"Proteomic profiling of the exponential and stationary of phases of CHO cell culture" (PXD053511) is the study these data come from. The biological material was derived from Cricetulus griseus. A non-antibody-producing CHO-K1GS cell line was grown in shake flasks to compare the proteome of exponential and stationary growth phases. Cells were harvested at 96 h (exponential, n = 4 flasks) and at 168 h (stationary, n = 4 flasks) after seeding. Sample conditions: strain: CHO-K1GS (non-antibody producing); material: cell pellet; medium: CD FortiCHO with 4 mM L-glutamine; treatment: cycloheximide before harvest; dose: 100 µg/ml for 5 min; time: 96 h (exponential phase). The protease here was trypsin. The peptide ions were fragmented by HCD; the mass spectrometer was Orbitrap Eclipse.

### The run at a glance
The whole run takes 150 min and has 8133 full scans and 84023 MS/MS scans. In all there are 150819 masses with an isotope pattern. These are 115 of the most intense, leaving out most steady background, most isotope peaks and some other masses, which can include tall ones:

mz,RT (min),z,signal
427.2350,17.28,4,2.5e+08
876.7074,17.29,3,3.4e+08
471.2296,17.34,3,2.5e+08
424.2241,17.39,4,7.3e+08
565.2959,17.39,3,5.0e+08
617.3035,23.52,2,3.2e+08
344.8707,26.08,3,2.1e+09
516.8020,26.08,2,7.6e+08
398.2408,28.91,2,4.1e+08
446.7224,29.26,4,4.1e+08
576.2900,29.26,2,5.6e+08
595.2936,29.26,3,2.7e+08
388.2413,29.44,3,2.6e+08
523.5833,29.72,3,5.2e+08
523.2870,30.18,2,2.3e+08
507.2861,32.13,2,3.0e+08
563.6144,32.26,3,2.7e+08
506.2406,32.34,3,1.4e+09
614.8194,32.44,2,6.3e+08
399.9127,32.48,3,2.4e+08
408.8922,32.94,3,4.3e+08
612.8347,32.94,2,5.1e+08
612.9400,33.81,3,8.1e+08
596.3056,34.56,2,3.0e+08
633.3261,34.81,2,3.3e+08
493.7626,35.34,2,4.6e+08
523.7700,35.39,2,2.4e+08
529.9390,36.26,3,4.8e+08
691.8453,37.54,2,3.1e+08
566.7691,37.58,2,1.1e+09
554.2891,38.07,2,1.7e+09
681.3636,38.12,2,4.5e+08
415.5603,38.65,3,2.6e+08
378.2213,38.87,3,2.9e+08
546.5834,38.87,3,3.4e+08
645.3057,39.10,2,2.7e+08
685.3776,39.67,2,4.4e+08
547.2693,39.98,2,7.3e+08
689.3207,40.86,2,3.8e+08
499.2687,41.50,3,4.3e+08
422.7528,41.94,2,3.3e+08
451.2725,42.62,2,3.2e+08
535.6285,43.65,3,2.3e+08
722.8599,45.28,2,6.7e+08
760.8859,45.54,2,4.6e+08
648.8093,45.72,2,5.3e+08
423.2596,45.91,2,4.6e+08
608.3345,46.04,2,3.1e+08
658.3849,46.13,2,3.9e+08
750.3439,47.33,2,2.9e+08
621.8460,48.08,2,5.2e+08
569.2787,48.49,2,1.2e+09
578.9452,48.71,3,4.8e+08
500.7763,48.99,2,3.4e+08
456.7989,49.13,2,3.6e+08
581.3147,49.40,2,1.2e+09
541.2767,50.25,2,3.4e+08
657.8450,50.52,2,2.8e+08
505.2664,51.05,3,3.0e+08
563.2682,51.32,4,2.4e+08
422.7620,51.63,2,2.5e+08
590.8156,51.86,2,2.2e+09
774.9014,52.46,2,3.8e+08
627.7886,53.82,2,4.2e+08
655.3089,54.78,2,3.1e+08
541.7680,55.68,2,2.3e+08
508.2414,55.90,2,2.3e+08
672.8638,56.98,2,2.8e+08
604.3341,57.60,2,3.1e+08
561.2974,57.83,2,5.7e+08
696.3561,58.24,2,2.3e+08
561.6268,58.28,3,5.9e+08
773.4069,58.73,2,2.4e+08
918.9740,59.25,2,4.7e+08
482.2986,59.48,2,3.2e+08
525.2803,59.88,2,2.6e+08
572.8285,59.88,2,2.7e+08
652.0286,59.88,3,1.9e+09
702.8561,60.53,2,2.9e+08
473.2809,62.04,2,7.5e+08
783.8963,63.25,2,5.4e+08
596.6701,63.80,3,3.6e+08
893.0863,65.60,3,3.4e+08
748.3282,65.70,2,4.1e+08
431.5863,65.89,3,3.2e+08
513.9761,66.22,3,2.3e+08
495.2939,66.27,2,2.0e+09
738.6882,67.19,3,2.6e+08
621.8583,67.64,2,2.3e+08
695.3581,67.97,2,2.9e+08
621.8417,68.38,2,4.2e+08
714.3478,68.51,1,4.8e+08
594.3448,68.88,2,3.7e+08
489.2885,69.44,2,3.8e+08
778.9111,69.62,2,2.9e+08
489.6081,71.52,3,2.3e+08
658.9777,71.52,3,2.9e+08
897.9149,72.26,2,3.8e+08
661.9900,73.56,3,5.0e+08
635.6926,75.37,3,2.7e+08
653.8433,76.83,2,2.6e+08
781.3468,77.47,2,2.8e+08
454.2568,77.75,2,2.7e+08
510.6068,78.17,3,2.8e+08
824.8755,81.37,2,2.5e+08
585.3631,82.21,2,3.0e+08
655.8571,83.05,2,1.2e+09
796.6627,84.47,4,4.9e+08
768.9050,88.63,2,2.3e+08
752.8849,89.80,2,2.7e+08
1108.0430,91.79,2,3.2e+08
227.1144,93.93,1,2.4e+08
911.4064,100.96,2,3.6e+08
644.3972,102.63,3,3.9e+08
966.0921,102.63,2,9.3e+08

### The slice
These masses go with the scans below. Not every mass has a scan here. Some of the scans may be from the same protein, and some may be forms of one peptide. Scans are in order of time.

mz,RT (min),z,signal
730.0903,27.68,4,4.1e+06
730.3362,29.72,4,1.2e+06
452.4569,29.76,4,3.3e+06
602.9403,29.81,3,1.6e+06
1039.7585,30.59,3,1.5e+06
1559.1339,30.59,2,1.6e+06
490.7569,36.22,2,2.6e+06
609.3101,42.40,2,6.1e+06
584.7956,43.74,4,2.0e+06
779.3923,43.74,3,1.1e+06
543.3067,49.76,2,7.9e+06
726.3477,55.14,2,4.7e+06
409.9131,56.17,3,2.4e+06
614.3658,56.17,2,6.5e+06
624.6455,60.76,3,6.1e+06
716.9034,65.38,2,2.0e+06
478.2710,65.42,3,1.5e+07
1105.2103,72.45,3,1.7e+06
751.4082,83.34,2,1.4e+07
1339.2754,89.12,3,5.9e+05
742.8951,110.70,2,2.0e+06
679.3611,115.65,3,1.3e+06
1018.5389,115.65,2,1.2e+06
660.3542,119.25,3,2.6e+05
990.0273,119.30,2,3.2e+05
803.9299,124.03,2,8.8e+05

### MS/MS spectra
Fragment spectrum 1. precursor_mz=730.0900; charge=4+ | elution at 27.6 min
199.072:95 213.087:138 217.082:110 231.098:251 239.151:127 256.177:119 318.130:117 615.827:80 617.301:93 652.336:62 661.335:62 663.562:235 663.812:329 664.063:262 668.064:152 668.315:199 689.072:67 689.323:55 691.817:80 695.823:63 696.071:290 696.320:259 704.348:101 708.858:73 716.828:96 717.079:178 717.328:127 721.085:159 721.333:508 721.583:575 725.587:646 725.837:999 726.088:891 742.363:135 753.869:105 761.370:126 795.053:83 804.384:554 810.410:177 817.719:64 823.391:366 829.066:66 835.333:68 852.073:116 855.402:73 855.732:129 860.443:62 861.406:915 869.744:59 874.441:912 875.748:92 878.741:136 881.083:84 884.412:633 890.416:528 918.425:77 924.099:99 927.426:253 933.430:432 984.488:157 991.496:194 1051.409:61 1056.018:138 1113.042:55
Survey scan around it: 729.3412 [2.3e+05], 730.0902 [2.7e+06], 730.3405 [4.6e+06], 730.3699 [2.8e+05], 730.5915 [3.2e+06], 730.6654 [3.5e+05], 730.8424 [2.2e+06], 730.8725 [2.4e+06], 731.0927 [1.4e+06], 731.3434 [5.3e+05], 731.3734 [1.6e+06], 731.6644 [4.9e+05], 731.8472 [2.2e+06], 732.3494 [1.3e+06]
Peak labels: 256.18 b2, 753.87 b12++, 810.41 b13++, 874.44 b14++, 991.50 b16++, 661.34 b16+++, 1056.02 b17++, 704.35 b17+++, 1113.04 b18++, 742.36 b18+++, 761.37 b19+++, 804.38 b20+++, 823.39 b21+++, 861.41 b22+++, 890.42 b23+++, 933.43 b24+++, 231.10 y2-H2O, 318.13 y3-H2O, 239.15 b2-NH3, 725.59 p-H2O++++, 725.84 p-NH3++++, 199.07 int. SE-H2O, 217.08 int. SE, 726.09 p-NH3++++ isotope
Interpretation: VRPPQEEQEREQLQPHENGEGNSET [99%]
Source protein: Integrin alpha-V (Itgav, A0A8C2M5X4)

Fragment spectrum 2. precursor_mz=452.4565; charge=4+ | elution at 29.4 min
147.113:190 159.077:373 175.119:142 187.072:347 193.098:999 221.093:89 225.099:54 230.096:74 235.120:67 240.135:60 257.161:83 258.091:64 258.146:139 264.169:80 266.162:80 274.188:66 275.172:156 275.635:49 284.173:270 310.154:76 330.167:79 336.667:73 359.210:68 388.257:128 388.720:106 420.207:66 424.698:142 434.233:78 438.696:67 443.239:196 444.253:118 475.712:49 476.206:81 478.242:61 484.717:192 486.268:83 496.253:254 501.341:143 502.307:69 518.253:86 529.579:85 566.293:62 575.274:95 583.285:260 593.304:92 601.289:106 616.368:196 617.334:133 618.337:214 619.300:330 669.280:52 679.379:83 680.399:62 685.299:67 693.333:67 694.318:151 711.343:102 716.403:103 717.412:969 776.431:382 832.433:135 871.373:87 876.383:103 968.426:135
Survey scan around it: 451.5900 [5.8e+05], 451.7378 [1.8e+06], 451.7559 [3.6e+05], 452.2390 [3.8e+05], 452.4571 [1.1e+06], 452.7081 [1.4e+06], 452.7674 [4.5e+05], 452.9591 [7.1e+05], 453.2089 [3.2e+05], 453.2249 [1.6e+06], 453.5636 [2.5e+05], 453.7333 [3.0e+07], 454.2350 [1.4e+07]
Peak labels: 147.11 y1, 284.17 y2, 496.25 y4, 583.29 y5, 711.34 y6, 871.37 y7, 968.43 y8, 484.72 y8++, 529.58 y13+++, 221.09 b2, 266.16 y2-H2O, 478.24 y4-H2O, 693.33 y6-H2O, 694.32 y6-NH3, 475.71 y8-H2O++, 476.21 y8-NH3++, 193.10 a2, 518.25 int. PPHW, 619.30 int. PPHWT
Interpretation: GYPPHWTPC(cam)QSPDHK [99%]
Source protein: Uncharacterized protein LOC118238197 (LOC118238197, A0A9J7K0H3)

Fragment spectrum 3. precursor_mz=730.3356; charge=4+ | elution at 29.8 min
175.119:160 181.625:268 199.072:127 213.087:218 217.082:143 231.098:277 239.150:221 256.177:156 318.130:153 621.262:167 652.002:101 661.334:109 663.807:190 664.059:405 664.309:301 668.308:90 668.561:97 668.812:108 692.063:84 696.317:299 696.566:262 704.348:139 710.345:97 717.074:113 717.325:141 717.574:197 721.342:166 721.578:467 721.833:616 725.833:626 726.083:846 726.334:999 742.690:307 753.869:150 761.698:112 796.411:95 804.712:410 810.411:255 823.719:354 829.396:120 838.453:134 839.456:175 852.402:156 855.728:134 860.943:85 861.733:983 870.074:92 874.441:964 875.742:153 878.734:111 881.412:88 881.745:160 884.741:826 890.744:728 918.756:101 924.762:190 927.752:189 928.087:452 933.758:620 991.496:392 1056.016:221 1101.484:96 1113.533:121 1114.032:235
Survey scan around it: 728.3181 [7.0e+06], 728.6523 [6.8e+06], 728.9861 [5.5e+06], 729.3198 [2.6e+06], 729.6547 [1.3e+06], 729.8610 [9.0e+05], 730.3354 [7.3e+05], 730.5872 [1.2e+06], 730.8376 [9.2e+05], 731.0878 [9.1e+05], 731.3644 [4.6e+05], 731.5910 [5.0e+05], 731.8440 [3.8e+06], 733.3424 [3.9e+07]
Relative to scan 1, the neutral mass is about 0.98 Da heavier. The peaks in common include that scan's b2, b12++, b13++, b14++, b16++, b16+++, b17++ and b17+++. Shifted by that mass, divided by the ion's charge: that scan's b18++ to 1113.53, b18+++ to 742.69, b19+++ to 761.70, b20+++ to 804.71, b21+++ to 823.72.
Peak labels: 256.18 b2, 753.87 b12++, 810.41 b13++, 874.44 b14++, 991.50 b16++, 661.33 b16+++, 1056.02 b17++, 704.35 b17+++, 1113.53 b18++, 742.69 b18+++, 761.70 b19+++, 804.71 b20+++, 823.72 b21+++, 861.73 b22+++, 890.74 b23+++, 933.76 b24+++, 231.10 y2-H2O, 318.13 y3-H2O, 239.15 b2-NH3, 725.83 p-H2O++++, 726.08 p-NH3++++, 199.07 int. SE-H2O, 217.08 int. SE, 726.33 p-NH3++++ isotope, 1114.03 b18++ isotope
Interpretation: VRPPQEEQEREQLQPHEN(deam)GEGNSET [95%]
Source protein: Integrin alpha-V (Itgav, A0A8C2M5X4)

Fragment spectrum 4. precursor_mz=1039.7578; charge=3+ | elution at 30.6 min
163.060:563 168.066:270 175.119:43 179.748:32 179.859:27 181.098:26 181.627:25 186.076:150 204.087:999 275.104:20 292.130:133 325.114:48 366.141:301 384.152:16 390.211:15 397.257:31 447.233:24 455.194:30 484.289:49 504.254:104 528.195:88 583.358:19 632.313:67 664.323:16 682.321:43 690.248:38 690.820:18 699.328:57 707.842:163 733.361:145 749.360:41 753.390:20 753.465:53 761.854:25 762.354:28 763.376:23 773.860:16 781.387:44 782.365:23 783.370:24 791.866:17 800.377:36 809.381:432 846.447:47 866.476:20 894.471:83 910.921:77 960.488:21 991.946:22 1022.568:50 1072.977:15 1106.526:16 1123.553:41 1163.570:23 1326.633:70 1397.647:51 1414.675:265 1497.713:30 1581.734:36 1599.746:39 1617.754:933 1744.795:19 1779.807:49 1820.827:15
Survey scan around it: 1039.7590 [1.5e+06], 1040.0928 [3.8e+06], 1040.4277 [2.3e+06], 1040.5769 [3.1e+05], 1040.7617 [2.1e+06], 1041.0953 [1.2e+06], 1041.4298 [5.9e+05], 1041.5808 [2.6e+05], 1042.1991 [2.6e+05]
Peak labels: 175.12 y1, 390.21 y3, 447.23 y4, 504.25 y5, 632.31 y6, 733.36 y7, 846.45 y8, 960.49 y9, 1123.55 y10, 292.13 b2, 455.19 b3, 682.32 b5, 783.37 b6, 1106.53 y10-NH3, 275.10 b2-NH3, 168.07 HexNAc-2H2O, 186.08 HexNAc-H2O, 204.09 HexNAc, 366.14 HexHexNAc, 528.20 Hex2HexNAc, 707.84 Y0++, 809.38 Y1++, 910.92 Y2++, 991.95 Y3++, 1072.98 Y4++, 1414.68 Y0, 1617.75 Y1, 1820.83 Y2
Interpretation: YQYN(HexNAc2Hex8)LTQGGSQR [90%]
Source protein: Uncharacterized protein LOC118238197 (LOC118238197, A0A9J7K0H3)

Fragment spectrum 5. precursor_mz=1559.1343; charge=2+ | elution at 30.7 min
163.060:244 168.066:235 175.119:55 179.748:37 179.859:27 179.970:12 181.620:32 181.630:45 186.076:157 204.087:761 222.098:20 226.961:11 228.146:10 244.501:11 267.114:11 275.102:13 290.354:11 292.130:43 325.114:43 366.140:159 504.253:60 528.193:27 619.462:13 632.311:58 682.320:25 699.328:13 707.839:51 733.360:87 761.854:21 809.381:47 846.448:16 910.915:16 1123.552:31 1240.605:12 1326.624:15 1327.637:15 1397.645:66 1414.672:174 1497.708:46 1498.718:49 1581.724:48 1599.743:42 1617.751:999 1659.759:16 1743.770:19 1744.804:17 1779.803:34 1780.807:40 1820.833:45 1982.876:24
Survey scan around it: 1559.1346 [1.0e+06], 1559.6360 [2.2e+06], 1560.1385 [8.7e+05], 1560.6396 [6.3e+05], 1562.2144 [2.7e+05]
Peak labels: 175.12 y1, 504.25 y5, 632.31 y6, 733.36 y7, 846.45 y8, 1123.55 y10, 292.13 b2, 682.32 b5, 275.10 b2-NH3, 168.07 HexNAc-2H2O, 186.08 HexNAc-H2O, 204.09 HexNAc, 366.14 HexHexNAc, 528.19 Hex2HexNAc, 707.84 Y0++, 809.38 Y1++, 910.92 Y2++, 1414.67 Y0, 1617.75 Y1, 1820.83 Y2, 1982.88 Y3
Interpretation: YQYN(HexNAc2Hex8)LTQGGSQR [90%]
Source protein: Uncharacterized protein LOC118238197 (LOC118238197, A0A9J7K0H3)

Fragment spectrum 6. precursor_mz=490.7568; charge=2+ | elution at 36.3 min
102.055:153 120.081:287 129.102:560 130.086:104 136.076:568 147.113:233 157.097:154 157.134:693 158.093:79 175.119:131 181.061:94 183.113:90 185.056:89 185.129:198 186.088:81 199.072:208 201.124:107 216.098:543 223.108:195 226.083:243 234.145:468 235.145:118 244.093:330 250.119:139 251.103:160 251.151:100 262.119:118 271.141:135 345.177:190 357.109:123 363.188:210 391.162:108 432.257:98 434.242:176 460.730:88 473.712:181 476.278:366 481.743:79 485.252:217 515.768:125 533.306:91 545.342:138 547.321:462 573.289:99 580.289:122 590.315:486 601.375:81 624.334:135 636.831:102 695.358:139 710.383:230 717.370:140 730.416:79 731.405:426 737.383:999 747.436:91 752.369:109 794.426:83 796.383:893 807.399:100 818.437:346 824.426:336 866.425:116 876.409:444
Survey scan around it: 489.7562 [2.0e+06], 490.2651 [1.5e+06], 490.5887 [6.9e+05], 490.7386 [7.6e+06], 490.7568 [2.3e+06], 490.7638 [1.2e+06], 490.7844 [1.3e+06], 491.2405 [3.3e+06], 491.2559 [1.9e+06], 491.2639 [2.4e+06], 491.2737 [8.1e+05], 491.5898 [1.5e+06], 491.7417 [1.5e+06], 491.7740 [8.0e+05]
Peak labels: 147.11 y1, 624.33 y5, 796.38 y7, 185.13 b2, 129.10 y1-H2O, 130.09 y1-NH3, 157.13 a2, 481.74 p-H2O++, 120.08 immonium F
Interpretation: ALGDFQTTK [90%]
Source protein: Integrin alpha-V (Itgav, A0A8C2M5X4)
Looks chimeric with: NEFNLESK, 2+, precursor 490.74. Ions: 234.15 y2, 244.09 b2, 363.19 y3, 391.16 b3, 590.32 y5, 737.38 y6, 866.43 y7

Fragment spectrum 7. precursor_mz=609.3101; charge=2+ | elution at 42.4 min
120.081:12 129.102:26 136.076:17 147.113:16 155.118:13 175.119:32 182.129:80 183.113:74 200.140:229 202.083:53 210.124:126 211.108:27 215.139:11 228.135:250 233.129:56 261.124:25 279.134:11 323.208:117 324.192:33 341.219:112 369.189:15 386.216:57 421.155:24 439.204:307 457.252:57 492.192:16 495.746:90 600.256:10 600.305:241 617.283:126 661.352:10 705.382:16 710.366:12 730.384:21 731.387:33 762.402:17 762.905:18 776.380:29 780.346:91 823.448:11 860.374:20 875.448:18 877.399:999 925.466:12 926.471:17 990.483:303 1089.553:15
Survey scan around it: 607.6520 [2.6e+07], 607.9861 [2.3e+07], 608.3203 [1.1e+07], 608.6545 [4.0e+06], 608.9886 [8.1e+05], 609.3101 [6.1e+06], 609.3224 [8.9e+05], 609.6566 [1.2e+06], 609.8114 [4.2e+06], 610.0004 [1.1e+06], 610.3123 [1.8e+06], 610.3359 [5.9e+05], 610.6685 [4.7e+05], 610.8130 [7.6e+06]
Peak labels: 175.12 y1, 386.22 y3, 457.25 y4, 617.28 y5, 780.35 y6, 877.40 y7, 439.20 y7++, 990.48 y8, 495.75 y8++, 1089.55 y9, 228.14 b2, 341.22 b3, 369.19 y3-NH3, 600.26 y5-NH3, 860.37 y7-NH3, 210.12 b2-H2O, 211.11 b2-NH3, 323.21 b3-H2O, 324.19 b3-NH3, 200.14 a2, 600.31 p-H2O++, 233.13 int. PY-CO, 261.12 int. PY, 421.16 int. PYC(cam), 492.19 int. PYC(cam)A, 136.08 immonium Y
Interpretation: QVLPYC(cam)APNR [99%]
Source protein: Uncharacterized protein LOC118238197 (LOC118238197, A0A9J7K0H3)

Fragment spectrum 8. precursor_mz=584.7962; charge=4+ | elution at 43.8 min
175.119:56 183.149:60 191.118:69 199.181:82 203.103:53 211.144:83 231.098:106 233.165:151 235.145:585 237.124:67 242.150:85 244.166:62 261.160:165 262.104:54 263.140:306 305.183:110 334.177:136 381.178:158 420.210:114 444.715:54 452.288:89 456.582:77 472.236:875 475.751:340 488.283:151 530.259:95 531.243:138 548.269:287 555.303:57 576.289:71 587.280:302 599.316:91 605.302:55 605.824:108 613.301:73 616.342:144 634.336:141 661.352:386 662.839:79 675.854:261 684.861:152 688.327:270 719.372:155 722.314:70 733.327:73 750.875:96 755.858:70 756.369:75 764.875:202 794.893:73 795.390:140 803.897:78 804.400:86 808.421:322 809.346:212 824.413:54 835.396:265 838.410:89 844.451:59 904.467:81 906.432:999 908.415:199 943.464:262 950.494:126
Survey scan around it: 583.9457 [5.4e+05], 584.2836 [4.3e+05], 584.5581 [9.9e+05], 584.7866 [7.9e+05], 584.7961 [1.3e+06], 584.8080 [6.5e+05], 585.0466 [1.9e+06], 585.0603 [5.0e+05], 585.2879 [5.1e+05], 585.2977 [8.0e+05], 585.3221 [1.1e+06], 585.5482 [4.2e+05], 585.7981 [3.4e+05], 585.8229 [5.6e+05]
Peak labels: 305.18 y3, 420.21 y4, 548.27 y5, 661.35 y6, 808.42 y7, 613.30 y11++, 804.40 y14++, 231.10 b2, 605.82 b10++, 634.34 b11++, 684.86 b12++, 764.88 b13++, 838.41 b14++, 530.26 y5-H2O, 531.24 y5-NH3, 795.39 y14-H2O++, 675.85 b12-H2O++, 756.37 b13-NH3++, 203.10 a2
Interpretation: TELKQEREPVGTC(cam)FLQDGTK [99%]
Source protein: Integrin alpha-V (Itgav, A0A8C2M5X4)

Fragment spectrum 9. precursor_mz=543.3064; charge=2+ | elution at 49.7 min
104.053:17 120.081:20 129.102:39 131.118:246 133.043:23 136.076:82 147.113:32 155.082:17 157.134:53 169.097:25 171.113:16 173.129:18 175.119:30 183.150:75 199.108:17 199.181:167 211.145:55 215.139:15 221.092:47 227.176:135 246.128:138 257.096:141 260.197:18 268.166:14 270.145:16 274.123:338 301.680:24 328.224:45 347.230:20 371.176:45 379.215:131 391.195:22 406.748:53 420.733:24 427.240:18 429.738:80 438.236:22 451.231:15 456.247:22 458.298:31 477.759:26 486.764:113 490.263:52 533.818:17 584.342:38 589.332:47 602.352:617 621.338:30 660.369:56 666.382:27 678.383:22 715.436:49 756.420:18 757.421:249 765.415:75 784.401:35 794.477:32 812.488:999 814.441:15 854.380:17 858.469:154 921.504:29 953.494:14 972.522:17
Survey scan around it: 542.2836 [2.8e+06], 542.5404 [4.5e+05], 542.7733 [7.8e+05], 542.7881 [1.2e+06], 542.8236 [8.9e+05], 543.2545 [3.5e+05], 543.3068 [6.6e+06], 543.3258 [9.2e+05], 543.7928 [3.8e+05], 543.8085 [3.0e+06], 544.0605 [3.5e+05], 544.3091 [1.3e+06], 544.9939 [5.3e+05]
Peak labels: 147.11 y1, 260.20 y2, 347.23 y3, 602.35 y6, 301.68 y6++, 715.44 y7, 812.49 y8, 406.75 y8++, 972.52 y9, 486.76 y9++, 274.12 b2, 371.18 b3, 129.10 y1-H2O, 584.34 y6-H2O, 794.48 y8-H2O, 477.76 y9-H2O++, 246.13 a2, 155.08 int. PG, 183.15 int. PL-CO, 211.15 int. PL, 268.17 int. LPG, 456.25 int. PGTSL, 133.04 immonium C(cam)
Interpretation: IC(cam)PLPGTSLK [99%]
Source protein: Integrin alpha-V (Itgav, A0A8C2M5X4)
Looks chimeric with: LITPAVVSER, 2+, precursor 542.82. Ions: 175.12 y1, 227.18 b2, 328.22 b3, 391.20 y3, 490.26 y4, 589.33 y5, 660.37 y6, 757.42 y7, 858.47 y8

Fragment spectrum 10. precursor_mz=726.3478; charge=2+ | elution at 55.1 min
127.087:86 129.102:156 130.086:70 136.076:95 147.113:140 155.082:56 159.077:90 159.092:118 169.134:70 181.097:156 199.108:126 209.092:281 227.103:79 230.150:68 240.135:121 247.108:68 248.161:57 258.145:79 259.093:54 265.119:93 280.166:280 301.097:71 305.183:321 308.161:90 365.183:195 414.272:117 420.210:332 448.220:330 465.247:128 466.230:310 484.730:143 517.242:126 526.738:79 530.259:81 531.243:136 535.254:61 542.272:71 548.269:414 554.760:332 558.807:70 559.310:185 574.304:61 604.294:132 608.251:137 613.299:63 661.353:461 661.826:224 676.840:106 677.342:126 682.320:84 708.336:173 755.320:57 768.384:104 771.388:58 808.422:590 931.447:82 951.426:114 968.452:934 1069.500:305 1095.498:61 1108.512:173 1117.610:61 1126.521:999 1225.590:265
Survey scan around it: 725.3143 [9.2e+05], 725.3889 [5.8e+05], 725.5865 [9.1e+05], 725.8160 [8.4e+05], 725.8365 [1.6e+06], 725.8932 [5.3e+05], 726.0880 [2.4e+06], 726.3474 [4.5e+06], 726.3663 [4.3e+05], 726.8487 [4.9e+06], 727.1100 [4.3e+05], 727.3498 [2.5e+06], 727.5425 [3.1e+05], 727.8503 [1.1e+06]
Compared with scan 8, this peptide measures about 884.47 Da lighter. The peaks in common include that scan's y3, y4, y5, y6, y7 and y11++.
Peak labels: 147.11 y1, 248.16 y2, 305.18 y3, 420.21 y4, 548.27 y5, 661.35 y6, 808.42 y7, 968.45 y8, 484.73 y8++, 1069.50 y9, 535.25 y9++, 1126.52 y10, 1225.59 y11, 613.30 y11++, 661.83 y12++, 227.10 b2, 129.10 y1-H2O, 130.09 y1-NH3, 230.15 y2-H2O, 530.26 y5-H2O, 531.24 y5-NH3, 951.43 y8-NH3, 526.74 y9-NH3++, 1108.51 y10-H2O, 554.76 y10-H2O++, 604.29 y11-H2O++, 209.09 b2-H2O, 308.16 b3-H2O, 365.18 b4-H2O, 466.23 b5-H2O, 199.11 a2, 159.08 int. GT, 240.14 int. VGT-H2O, 258.15 int. VGT
Interpretation: EPVGTC(cam)FLQDGTK [99%]
Source protein: Integrin alpha-V (Itgav, A0A8C2M5X4)

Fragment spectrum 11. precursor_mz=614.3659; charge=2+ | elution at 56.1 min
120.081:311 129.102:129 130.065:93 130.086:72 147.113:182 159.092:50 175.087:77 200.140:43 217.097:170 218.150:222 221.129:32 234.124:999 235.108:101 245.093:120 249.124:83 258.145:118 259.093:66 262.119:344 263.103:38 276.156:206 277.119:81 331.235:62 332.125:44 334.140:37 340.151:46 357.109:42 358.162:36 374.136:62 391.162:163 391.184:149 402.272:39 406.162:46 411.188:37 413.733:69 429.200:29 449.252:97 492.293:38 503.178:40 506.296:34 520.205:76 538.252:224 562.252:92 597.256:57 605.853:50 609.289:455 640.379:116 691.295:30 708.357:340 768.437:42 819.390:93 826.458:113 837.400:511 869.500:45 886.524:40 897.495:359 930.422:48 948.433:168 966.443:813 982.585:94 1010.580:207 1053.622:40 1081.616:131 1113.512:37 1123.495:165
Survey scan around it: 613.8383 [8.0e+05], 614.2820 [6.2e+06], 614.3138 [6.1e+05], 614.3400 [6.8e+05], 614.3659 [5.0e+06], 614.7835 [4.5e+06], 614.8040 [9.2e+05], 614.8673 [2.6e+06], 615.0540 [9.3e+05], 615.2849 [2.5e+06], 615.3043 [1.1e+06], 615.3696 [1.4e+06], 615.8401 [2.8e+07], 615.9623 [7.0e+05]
Peak labels: 147.11 y1, 218.15 y2, 331.24 y3, 402.27 y4, 640.38 b5, 826.46 b6, 413.73 b6++, 897.50 b7, 449.25 b7++, 1010.58 b8, 1081.62 b9, 129.10 y1-H2O, 130.09 y1-NH3, 200.14 y2-H2O, 869.50 a7, 982.59 a8, 1053.62 a9, 605.85 p-NH3++, 159.09 immonium W
Interpretation: REQILWAIAK [99%]
Source protein: Uncharacterized protein LOC118238197 (LOC118238197, A0A9J7K0H3)

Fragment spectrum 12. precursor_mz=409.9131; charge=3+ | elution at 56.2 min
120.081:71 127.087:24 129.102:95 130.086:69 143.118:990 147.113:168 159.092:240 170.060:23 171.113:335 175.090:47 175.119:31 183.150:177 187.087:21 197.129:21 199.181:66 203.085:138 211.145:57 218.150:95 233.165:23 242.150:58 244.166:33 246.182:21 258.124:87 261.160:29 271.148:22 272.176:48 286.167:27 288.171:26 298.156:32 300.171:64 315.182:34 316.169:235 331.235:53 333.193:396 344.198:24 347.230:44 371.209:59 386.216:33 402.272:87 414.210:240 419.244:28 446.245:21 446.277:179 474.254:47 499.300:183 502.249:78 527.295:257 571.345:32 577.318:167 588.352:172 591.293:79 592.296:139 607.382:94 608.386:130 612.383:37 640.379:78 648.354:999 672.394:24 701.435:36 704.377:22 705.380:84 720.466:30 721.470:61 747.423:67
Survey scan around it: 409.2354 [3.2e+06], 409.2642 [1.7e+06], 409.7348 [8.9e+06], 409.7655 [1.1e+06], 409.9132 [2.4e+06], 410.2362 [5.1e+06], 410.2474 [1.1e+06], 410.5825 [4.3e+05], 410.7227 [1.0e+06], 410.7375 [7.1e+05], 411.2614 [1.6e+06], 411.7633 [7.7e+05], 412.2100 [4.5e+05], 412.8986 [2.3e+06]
The same neutral mass as scan 11, at another charge and at about the same time. The peaks in common include scan 11's b5, y1, y2, y3 and y4.
Peak labels: 147.11 y1, 218.15 y2, 331.24 y3, 402.27 y4, 588.35 y5, 701.44 y6, 272.18 y7+++, 414.21 b3, 527.30 b4, 640.38 b5, 129.10 y1-H2O, 130.09 y1-NH3, 286.17 y5-NH3++, 386.22 a3, 499.30 a4, 612.38 a5, 371.21 int. LWA, 159.09 immonium W
Interpretation: REQILWAIAK [99%]
Source protein: Uncharacterized protein LOC118238197 (LOC118238197, A0A9J7K0H3)

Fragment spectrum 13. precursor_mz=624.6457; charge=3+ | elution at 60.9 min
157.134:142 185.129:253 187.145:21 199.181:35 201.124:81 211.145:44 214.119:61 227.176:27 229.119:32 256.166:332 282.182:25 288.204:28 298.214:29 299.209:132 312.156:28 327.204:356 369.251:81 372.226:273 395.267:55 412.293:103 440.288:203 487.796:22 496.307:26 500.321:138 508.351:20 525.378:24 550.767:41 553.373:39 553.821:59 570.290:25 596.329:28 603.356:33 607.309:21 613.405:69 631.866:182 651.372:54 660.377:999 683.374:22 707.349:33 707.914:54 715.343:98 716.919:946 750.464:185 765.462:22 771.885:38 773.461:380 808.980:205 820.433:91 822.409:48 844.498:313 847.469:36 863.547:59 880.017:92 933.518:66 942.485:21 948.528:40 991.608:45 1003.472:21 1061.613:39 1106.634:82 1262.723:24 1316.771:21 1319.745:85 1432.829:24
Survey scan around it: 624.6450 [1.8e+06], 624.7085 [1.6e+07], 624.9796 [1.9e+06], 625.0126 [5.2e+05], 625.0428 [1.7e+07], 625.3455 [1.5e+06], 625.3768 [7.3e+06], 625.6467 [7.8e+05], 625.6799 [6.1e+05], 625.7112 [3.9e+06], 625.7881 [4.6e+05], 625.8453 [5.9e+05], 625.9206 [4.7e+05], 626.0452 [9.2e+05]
Peak labels: 942.49 y9, 607.31 y12++, 715.34 y14++, 771.89 y15++, 822.41 y16++, 229.12 b2, 299.21 y3-H2O, 312.16 b3-H2O, 201.12 a2
Interpretation: DLTLSEGDVHTLGC(cam)GVAK [90%]
Source protein: Integrin alpha-V (Itgav, A0A8C2M5X4)
Looks chimeric with: LAAAILGGVDQIHIKPGAK, 3+, precursor 624.71. Ions: 185.13 b2, 256.17 b3, 327.20 b4, 372.23 y4, 440.29 b5, 500.32 y5, 553.37 b6, 613.41 y6, 750.46 y7, 863.55 y8, 991.61 y9, 1106.63 y10, 1262.72 y12, 1319.75 y13, 1432.83 y14

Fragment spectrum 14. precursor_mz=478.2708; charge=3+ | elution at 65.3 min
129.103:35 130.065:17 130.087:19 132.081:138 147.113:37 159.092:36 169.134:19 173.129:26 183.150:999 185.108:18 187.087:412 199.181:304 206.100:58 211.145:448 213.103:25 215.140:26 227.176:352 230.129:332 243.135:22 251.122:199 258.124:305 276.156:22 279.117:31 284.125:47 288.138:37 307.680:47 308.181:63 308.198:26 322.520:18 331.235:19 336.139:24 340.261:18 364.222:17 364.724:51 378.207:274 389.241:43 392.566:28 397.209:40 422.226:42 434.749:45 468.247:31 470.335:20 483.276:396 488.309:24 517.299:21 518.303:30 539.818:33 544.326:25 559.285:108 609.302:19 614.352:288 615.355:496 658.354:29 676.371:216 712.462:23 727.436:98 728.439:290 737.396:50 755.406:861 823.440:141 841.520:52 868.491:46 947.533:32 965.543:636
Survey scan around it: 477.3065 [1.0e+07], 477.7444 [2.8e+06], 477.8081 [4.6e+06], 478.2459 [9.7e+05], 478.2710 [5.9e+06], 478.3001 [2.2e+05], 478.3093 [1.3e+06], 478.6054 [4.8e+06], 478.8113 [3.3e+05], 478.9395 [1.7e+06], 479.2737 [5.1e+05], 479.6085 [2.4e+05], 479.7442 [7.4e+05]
Peak labels: 147.11 y1, 422.23 y4, 559.29 y5, 658.35 y6, 755.41 y7, 378.21 y7++, 868.49 y8, 434.75 y8++, 965.54 y9, 483.28 y9++, 539.82 y10++, 392.57 y11+++, 258.12 b2, 129.10 y1-H2O, 130.09 y1-NH3, 737.40 y7-H2O, 947.53 y9-H2O, 230.13 a2, 308.20 int. PIP, 544.33 int. PLPVH, 609.30 int. PVHSTS
Interpretation: AWPIPLPVHSTSK [99%]
Source protein: Uncharacterized protein LOC118238197 (LOC118238197, A0A9J7K0H3)
Looks chimeric with: MFGMVLEK, 2+, precursor 477.74. Ions: 276.16 y2, 279.12 b2, 336.14 b3, 389.24 y3, 488.31 y4, 676.37 y6, 823.44 y7

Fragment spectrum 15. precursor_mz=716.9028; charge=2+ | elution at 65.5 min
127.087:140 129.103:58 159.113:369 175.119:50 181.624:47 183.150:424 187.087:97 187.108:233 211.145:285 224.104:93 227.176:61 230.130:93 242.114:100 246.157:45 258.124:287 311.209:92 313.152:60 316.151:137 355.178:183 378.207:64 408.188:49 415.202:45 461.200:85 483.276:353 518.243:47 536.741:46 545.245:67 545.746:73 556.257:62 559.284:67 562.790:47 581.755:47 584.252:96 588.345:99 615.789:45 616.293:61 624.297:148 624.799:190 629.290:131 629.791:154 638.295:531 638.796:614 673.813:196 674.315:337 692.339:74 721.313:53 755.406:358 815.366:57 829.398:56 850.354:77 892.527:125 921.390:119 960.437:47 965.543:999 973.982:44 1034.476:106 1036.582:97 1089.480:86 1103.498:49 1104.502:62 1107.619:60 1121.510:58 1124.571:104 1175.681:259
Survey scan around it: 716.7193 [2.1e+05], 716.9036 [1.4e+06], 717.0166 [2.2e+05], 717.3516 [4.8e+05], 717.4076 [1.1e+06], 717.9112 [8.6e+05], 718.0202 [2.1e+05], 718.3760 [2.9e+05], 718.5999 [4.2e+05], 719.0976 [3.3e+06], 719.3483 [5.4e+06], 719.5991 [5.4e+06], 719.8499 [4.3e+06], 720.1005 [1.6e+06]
Same neutral mass as scan 14, at another charge and at about the same time. Shared peaks include that scan's b2, y5, y7, y7++, y9 and y9++.
Peak labels: 559.28 y5, 755.41 y7, 378.21 y7++, 965.54 y9, 483.28 y9++, 1175.68 y11, 588.35 y11++, 258.12 b2, 355.18 b3, 129.10 y1-H2O, 230.13 a2
Interpretation: AWPIPLPVHSTSK [90%]
Source protein: Uncharacterized protein LOC118238197 (LOC118238197, A0A9J7K0H3)

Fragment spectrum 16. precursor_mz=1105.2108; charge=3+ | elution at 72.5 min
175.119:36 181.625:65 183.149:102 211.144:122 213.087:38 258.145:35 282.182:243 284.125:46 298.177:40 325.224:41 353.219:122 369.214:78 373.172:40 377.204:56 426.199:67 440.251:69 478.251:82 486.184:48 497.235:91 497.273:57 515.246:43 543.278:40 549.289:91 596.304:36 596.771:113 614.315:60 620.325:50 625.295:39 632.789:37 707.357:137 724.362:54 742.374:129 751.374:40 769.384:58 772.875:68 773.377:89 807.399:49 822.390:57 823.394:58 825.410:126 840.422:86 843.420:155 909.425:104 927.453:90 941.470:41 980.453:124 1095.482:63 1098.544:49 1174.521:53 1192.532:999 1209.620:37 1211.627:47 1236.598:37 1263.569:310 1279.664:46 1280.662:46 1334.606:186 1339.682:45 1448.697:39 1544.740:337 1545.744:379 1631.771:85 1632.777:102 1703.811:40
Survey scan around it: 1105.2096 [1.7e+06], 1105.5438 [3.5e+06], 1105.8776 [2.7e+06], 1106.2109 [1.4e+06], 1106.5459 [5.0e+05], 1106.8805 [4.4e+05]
Peak labels: 377.20 y3, 478.25 y4, 549.29 y5, 620.33 y6, 707.36 y7, 822.39 y8, 909.43 y9, 980.45 y10, 1095.48 y11, 1192.53 y12, 596.77 y12++, 1263.57 y13, 1334.61 y14, 1544.74 y16, 772.88 y16++, 1631.77 y17, 543.28 b6, 614.32 b7, 742.37 b8, 843.42 b9, 1098.54 b12, 1211.63 b13, 1339.68 b14, 258.15 y2-H2O, 1174.52 y12-H2O, 282.18 b3-H2O, 596.30 b7-H2O, 825.41 b9-H2O, 183.15 int. PL-CO, 211.14 int. PL, 213.09 int. PD, 284.13 int. APD, 298.18 int. SPL, 353.22 int. PLAA, 369.21 int. PSAL, 373.17 int. SLGD, 486.18 int. PDASD, 497.27 int. PSALQ, 773.38 y16++ isotope, 823.39 y8 isotope, 1545.74 y16 isotope, 1632.78 y17 isotope
Interpretation: VSLGDAAQTPSALQGSQASPLAAPDASDSAATTEK [99%]
Source protein: Partner of Y14 and mago isoform X1 (Pym1, A0A9J7J939)

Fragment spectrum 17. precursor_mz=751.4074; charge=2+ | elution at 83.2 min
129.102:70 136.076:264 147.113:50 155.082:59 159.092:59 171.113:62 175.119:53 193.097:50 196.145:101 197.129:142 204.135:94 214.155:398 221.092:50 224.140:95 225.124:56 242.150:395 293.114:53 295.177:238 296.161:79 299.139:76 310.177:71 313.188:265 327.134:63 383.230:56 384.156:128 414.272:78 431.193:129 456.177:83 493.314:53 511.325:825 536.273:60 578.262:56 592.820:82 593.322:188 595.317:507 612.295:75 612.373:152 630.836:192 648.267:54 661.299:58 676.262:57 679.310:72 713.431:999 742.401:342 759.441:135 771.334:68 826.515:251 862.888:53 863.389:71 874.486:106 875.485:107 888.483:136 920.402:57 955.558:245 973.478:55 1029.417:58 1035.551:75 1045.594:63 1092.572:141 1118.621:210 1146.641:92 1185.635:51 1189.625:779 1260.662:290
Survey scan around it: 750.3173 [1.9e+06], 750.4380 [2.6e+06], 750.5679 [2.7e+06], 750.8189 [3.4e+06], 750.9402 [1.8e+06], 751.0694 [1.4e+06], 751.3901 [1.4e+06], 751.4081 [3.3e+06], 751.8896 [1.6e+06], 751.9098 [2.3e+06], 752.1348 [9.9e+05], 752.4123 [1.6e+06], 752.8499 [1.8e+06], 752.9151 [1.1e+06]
Peak labels: 147.11 y1, 204.14 y2, 414.27 y4, 511.33 y5, 612.37 y6, 759.44 y7, 888.48 y8, 1035.55 y9, 1092.57 y10, 1189.63 y11, 595.32 y11++, 1260.66 y12, 630.84 y12++, 242.15 b2, 313.19 b3, 129.10 y1-H2O, 224.14 b2-H2O, 225.12 b2-NH3, 295.18 b3-H2O, 296.16 b3-NH3, 973.48 b9-H2O, 214.16 a2, 742.40 p-H2O++, 155.08 int. PG, 171.11 int. LG, 431.19 int. PGFE, 578.26 int. PGFEF, 679.31 int. PGFEFT
Interpretation: QIAPGFEFTPPLGK [99%]
Source protein: Uncharacterized protein LOC118238197 (LOC118238197, A0A9J7K0H3)
Looks chimeric with: GYYYEIPSIGAIR, 2+, precursor 751.39. Ions: 175.12 y1, 221.09 b2, 384.16 b3, 676.26 b5, 713.43 y7, 826.52 y8, 955.56 y9, 1118.62 y10

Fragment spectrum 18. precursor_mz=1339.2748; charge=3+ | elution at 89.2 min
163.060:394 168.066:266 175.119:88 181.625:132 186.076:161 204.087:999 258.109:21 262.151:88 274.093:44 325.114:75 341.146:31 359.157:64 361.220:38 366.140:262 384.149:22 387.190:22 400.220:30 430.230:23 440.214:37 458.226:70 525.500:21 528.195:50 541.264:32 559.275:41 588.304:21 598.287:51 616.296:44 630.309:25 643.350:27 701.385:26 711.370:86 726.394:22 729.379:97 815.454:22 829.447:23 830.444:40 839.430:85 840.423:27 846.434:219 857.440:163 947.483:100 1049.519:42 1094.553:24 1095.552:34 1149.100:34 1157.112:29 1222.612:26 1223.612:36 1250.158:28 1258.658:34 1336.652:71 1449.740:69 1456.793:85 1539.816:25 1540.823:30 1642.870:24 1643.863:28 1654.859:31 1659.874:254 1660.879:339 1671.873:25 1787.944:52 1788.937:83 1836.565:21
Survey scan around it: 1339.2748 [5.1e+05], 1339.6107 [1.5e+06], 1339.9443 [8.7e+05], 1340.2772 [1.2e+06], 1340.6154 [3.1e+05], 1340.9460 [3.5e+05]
Peak labels: 175.12 y1, 262.15 y2, 361.22 y3, 643.35 y6, 1456.79 y13, 359.16 b4, 458.23 b5, 559.28 b6, 616.30 b7, 729.38 b8, 857.44 b9, 726.39 y7-H2O, 341.15 b4-H2O, 440.21 b5-H2O, 541.26 b6-H2O, 598.29 b7-H2O, 711.37 b8-H2O, 839.43 b9-H2O, 430.23 a5, 588.30 a7, 701.39 a8, 829.45 a9, 168.07 HexNAc-2H2O, 186.08 HexNAc-H2O, 204.09 HexNAc, 366.14 HexHexNAc, 528.20 Hex2HexNAc, 1157.11 Y0++, 1258.66 Y1++, 258.11 int. AAD, 387.19 int. ADVT, 400.22 int. TGLQ
Interpretation: TAADVTGLQPILNQFTPAN(HexNAc2Hex8)VSR [90%]
Source protein: Integrin alpha-V (Itgav, A0A8C2M5X4)

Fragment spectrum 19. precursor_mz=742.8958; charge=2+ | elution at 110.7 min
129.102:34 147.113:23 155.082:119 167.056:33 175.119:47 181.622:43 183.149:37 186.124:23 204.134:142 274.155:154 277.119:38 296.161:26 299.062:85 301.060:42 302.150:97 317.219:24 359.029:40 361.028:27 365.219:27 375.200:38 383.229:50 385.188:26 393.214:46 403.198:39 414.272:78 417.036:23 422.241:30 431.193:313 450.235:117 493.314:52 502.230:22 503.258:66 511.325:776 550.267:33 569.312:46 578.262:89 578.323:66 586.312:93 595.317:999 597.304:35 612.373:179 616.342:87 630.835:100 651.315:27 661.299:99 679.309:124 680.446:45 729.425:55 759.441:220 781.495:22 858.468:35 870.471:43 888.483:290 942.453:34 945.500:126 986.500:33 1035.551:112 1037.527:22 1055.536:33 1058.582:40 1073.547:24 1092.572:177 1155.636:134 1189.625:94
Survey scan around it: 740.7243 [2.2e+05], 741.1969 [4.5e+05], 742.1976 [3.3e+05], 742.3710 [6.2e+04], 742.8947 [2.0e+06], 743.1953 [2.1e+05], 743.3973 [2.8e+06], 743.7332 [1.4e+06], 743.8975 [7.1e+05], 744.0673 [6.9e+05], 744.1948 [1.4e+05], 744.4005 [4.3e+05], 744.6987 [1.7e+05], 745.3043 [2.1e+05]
Compared with scan 17, this peptide measures about 17.02 Da lighter. Recurring here: scan 17's y6, y7, y8, y9, y10, y11, y11++ and y12++. Moved by the same mass: scan 17's b3 to 296.16.
Peak labels: 147.11 y1, 204.13 y2, 317.22 y3, 414.27 y4, 511.33 y5, 612.37 y6, 759.44 y7, 888.48 y8, 1035.55 y9, 1092.57 y10, 1189.63 y11, 595.32 y11++, 630.84 y12++, 296.16 b3, 393.21 b4, 450.24 b5, 597.30 b6, 129.10 y1-H2O, 186.12 y2-H2O, 870.47 y8-H2O, 586.31 y11-H2O++, 375.20 b4-H2O, 365.22 a4, 422.24 a5, 569.31 a6, 155.08 int. PG, 277.12 int. FE, 302.15 int. PGF, 431.19 int. PGFE, 578.26 int. PGFEF, 679.31 int. PGFEFT
Interpretation: (pyro)-QIAPGFEFTPPLGK [99%]
Source protein: Uncharacterized protein LOC118238197 (LOC118238197, A0A9J7K0H3)
Looks chimeric with: GEGTGTLGSISLPLSELLQAER, 3+, precursor 743.40. Ions: 175.12 y1, 503.26 y4, 616.34 y5, 729.43 y6, 858.47 y7, 945.50 y8, 1058.58 y9, 1073.55 b12, 1155.64 y10

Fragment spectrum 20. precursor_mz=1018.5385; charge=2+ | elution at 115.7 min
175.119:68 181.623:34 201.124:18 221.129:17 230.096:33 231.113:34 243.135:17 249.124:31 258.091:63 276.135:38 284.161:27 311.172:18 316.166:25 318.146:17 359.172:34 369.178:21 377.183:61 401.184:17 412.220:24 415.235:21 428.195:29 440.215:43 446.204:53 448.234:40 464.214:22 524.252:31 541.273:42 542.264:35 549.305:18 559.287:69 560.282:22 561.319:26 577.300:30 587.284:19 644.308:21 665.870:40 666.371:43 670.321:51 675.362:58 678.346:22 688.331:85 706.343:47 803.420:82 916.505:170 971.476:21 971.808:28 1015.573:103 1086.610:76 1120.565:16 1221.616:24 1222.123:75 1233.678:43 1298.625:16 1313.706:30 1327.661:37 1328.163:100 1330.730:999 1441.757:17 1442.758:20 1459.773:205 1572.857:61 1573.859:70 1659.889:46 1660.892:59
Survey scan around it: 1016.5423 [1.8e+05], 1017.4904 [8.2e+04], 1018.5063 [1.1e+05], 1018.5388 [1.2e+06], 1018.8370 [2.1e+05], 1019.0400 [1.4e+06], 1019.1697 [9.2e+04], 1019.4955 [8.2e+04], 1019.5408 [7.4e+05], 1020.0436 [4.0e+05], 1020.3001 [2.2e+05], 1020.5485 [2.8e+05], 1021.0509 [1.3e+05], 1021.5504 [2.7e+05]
Peak labels: 175.12 y1, 448.23 y3, 561.32 y4, 675.36 y5, 803.42 y6, 916.51 y7, 1015.57 y8, 1086.61 y9, 1233.68 y10, 1330.73 y11, 665.87 y11++, 1459.77 y12, 1572.86 y13, 1659.89 y14, 276.14 b3, 377.18 b4, 464.21 b5, 577.30 b6, 706.34 b7, 1120.57 b11, 1313.71 y11-NH3, 1441.76 y12-H2O, 1442.76 y12-NH3, 359.17 b4-H2O, 446.20 b5-H2O, 559.29 b6-H2O, 688.33 b7-H2O, 549.31 a6, 678.35 a7, 201.12 int. SL, 221.13 int. FT-CO, 231.11 int. FT-H2O, 243.14 int. LE, 249.12 int. FT, 316.17 int. PFA, 415.24 int. PFAV, 666.37 y11++ isotope, 1573.86 y13 isotope, 1660.89 y14 isotope
Interpretation: GAFTSLEPFAVLQNLC(cam)IR [99%]
Source protein: Uncharacterized protein LOC118238197 (LOC118238197, A0A9J7K0H3)

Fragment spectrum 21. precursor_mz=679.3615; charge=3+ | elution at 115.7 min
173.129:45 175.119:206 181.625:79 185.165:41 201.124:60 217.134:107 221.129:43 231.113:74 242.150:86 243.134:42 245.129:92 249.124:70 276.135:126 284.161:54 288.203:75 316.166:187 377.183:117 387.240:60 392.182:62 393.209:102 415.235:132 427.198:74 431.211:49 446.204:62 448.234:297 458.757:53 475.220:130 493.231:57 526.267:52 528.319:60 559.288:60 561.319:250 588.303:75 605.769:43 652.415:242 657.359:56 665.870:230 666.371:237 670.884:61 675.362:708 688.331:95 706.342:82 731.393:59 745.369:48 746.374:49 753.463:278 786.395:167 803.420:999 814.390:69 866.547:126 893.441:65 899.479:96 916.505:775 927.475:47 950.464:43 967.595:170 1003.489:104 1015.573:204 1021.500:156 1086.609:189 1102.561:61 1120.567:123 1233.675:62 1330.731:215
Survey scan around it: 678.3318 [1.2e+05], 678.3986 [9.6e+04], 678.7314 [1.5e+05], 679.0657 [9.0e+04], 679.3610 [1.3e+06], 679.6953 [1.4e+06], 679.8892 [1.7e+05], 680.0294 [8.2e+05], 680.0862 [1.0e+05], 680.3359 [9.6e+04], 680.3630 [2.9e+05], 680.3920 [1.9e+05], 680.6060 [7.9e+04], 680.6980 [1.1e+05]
Same neutral mass as scan 20, in a different charge state and at about the same time. The peaks in common include scan 20's y4, y5, y6, y7, y8, y9, y11 and y11++.
Peak labels: 175.12 y1, 288.20 y2, 448.23 y3, 561.32 y4, 675.36 y5, 803.42 y6, 916.51 y7, 458.76 y7++, 1015.57 y8, 1086.61 y9, 1330.73 y11, 665.87 y11++, 276.14 b3, 377.18 b4, 706.34 b7, 950.46 b9, 1021.50 b10, 1120.57 b11, 431.21 y3-NH3, 786.40 y6-NH3, 899.48 y7-NH3, 657.36 y11-NH3++, 446.20 b5-H2O, 559.29 b6-H2O, 688.33 b7-H2O, 1003.49 b10-H2O, 1102.56 b11-H2O, 173.13 int. SL-CO, 201.12 int. SL, 217.13 int. PF-CO, 221.13 int. FT-CO, 231.11 int. FT-H2O, 242.15 int. LQ, 243.13 int. LE, 245.13 int. PF, 249.12 int. FT, 316.17 int. PFA, 415.24 int. PFAV, 528.32 int. PFAVL, 666.37 y11++ isotope
Interpretation: GAFTSLEPFAVLQNLC(cam)IR [99%]
Source protein: Uncharacterized protein LOC118238197 (LOC118238197, A0A9J7K0H3)

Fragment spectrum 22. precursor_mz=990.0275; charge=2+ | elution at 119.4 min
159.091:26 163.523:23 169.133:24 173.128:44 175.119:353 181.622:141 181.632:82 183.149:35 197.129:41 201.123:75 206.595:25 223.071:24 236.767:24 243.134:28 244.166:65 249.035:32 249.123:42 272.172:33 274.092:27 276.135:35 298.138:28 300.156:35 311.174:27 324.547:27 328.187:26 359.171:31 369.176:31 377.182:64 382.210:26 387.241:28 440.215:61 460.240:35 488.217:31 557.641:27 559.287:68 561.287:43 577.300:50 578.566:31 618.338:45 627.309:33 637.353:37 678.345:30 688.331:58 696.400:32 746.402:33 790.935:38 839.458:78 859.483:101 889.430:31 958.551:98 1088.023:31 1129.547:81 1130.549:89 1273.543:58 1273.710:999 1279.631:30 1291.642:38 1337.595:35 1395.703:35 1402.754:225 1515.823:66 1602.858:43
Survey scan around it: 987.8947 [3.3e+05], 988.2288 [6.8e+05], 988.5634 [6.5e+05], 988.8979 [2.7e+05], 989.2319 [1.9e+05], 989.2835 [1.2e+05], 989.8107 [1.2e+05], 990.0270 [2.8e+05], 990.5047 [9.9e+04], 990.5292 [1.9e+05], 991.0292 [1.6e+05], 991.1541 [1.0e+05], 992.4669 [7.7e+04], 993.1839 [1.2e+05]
Relative to scan 20, the neutral mass is about 57.02 Da lighter. The peaks in common include scan 20's b3, b4, b6 and y1. Shifted by that mass: that scan's y5 to 618.34, y6 to 746.40, y7 to 859.48, y8 to 958.55, y11 to 1273.71.
Peak labels: 175.12 y1, 618.34 y5, 746.40 y6, 859.48 y7, 958.55 y8, 1273.71 y11, 637.35 y11++, 1402.75 y12, 1515.82 y13, 1602.86 y14, 276.14 b3, 377.18 b4, 577.30 b6, 359.17 b4-H2O, 559.29 b6-H2O, 688.33 b7-H2O, 173.13 int. SL-CO, 201.12 int. SL, 243.13 int. LE, 249.12 int. FT
Interpretation: GAFTSLEPFAVLQNLCIR [99%]
Source protein: Uncharacterized protein LOC118238197 (LOC118238197, A0A9J7K0H3)

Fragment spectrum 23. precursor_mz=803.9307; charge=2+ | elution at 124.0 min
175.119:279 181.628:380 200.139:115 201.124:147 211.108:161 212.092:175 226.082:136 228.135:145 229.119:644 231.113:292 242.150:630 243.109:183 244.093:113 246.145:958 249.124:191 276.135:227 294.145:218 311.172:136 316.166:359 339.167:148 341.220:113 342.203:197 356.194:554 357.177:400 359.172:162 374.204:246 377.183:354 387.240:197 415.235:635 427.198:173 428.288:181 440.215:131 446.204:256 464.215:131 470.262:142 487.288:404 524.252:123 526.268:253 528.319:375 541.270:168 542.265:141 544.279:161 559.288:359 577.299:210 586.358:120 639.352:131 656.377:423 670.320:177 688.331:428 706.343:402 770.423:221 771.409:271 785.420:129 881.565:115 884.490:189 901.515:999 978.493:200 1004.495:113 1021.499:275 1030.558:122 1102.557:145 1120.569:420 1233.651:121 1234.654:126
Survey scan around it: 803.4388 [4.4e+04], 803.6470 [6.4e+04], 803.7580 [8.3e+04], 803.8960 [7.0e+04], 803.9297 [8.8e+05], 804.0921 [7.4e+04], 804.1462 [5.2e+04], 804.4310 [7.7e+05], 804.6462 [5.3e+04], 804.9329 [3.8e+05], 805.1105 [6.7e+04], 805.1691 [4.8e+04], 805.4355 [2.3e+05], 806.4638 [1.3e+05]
Compared with scan 22, the neutral mass is about 372.19 Da lighter. Recurring here: that scan's b3, b4 and b6. Moved by the same mass: that scan's y5 to 246.15 (y2 here), y6 to 374.20 (y3 here), y7 to 487.29 (y4 here), y8 to 586.36 (y5 here), y11 to 901.52 (y8 here).
Peak labels: 246.15 y2, 374.20 y3, 487.29 y4, 586.36 y5, 901.52 y8, 1030.56 y9, 276.14 b3, 377.18 b4, 464.22 b5, 577.30 b6, 706.34 b7, 1021.50 b10, 1120.57 b11, 1233.65 b12, 228.14 y2-H2O, 229.12 y2-NH3, 356.19 y3-H2O, 357.18 y3-NH3, 470.26 y4-NH3, 884.49 y8-NH3, 359.17 b4-H2O, 446.20 b5-H2O, 559.29 b6-H2O, 688.33 b7-H2O, 1102.56 b11-H2O, 201.12 int. SL, 231.11 int. FT-H2O, 242.15 int. LQ, 243.11 int. QN, 249.12 int. FT, 316.17 int. PFA, 341.22 int. VLQ, 415.24 int. PFAV, 528.32 int. PFAVL, 656.38 int. PFAVLQ, 1234.65 b12 isotope
Interpretation: GAFTSLEPFAVLQNL [99%]
Source protein: Uncharacterized protein LOC118238197 (LOC118238197, A0A9J7K0H3)

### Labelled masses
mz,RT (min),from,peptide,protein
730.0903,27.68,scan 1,VRPPQEEQEREQLQPHENGEGNSET,Itgav
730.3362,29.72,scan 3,VRPPQEEQEREQLQPHEN(deam)GEGNSET,Itgav
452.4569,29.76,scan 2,GYPPHWTPC(cam)QSPDHK,Uncharacterized protein LOC118238197 (A0A9J7K0H3)
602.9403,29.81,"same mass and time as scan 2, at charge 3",GYPPHWTPC(cam)QSPDHK,Uncharacterized protein LOC118238197 (A0A9J7K0H3)
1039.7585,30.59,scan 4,YQYN(HexNAc2Hex8)LTQGGSQR,Uncharacterized protein LOC118238197 (A0A9J7K0H3)
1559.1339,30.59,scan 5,YQYN(HexNAc2Hex8)LTQGGSQR,Uncharacterized protein LOC118238197 (A0A9J7K0H3)
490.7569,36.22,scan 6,ALGDFQTTK,Itgav
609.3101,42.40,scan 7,QVLPYC(cam)APNR,Uncharacterized protein LOC118238197 (A0A9J7K0H3)
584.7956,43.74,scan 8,TELKQEREPVGTC(cam)FLQDGTK,Itgav
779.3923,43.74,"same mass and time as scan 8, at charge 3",TELKQEREPVGTC(cam)FLQDGTK,Itgav
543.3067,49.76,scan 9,IC(cam)PLPGTSLK,Itgav
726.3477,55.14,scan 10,EPVGTC(cam)FLQDGTK,Itgav
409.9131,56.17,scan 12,REQILWAIAK,Uncharacterized protein LOC118238197 (A0A9J7K0H3)
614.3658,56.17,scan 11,REQILWAIAK,Uncharacterized protein LOC118238197 (A0A9J7K0H3)
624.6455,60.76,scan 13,DLTLSEGDVHTLGC(cam)GVAK,Itgav
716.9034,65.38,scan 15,AWPIPLPVHSTSK,Uncharacterized protein LOC118238197 (A0A9J7K0H3)
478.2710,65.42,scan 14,AWPIPLPVHSTSK,Uncharacterized protein LOC118238197 (A0A9J7K0H3)
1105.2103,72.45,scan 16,VSLGDAAQTPSALQGSQASPLAAPDASDSAATTEK,Pym1
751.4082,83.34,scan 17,QIAPGFEFTPPLGK,Uncharacterized protein LOC118238197 (A0A9J7K0H3)
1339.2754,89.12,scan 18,TAADVTGLQPILNQFTPAN(HexNAc2Hex8)VSR,Itgav
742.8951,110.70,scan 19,(pyro)-QIAPGFEFTPPLGK,Uncharacterized protein LOC118238197 (A0A9J7K0H3)
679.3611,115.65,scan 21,GAFTSLEPFAVLQNLC(cam)IR,Uncharacterized protein LOC118238197 (A0A9J7K0H3)
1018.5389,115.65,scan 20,GAFTSLEPFAVLQNLC(cam)IR,Uncharacterized protein LOC118238197 (A0A9J7K0H3)
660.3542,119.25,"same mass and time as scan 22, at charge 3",GAFTSLEPFAVLQNLCIR,Uncharacterized protein LOC118238197 (A0A9J7K0H3)
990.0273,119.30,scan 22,GAFTSLEPFAVLQNLCIR,Uncharacterized protein LOC118238197 (A0A9J7K0H3)
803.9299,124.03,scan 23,GAFTSLEPFAVLQNL,Uncharacterized protein LOC118238197 (A0A9J7K0H3)

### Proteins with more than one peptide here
- Scans 1, 3, 6, 8, 9, 10, 13 and 18: 7 peptides of Integrin alpha-V (Itgav, A0A8C2M5X4). These scans cover residues 145-164, 351-359, 489-498, 596-617, 885-902 and 1018-1042 of its 1042 residues.
- Scans 2, 4, 5, 7, 11, 12, 14, 15, 17, 19, 20, 21, 22 and 23: 8 peptides of Uncharacterized protein LOC118238197 (LOC118238197, A0A9J7K0H3). These scans cover residues 21-43, 169-193, 196-221 and 240-257 of its 583 residues.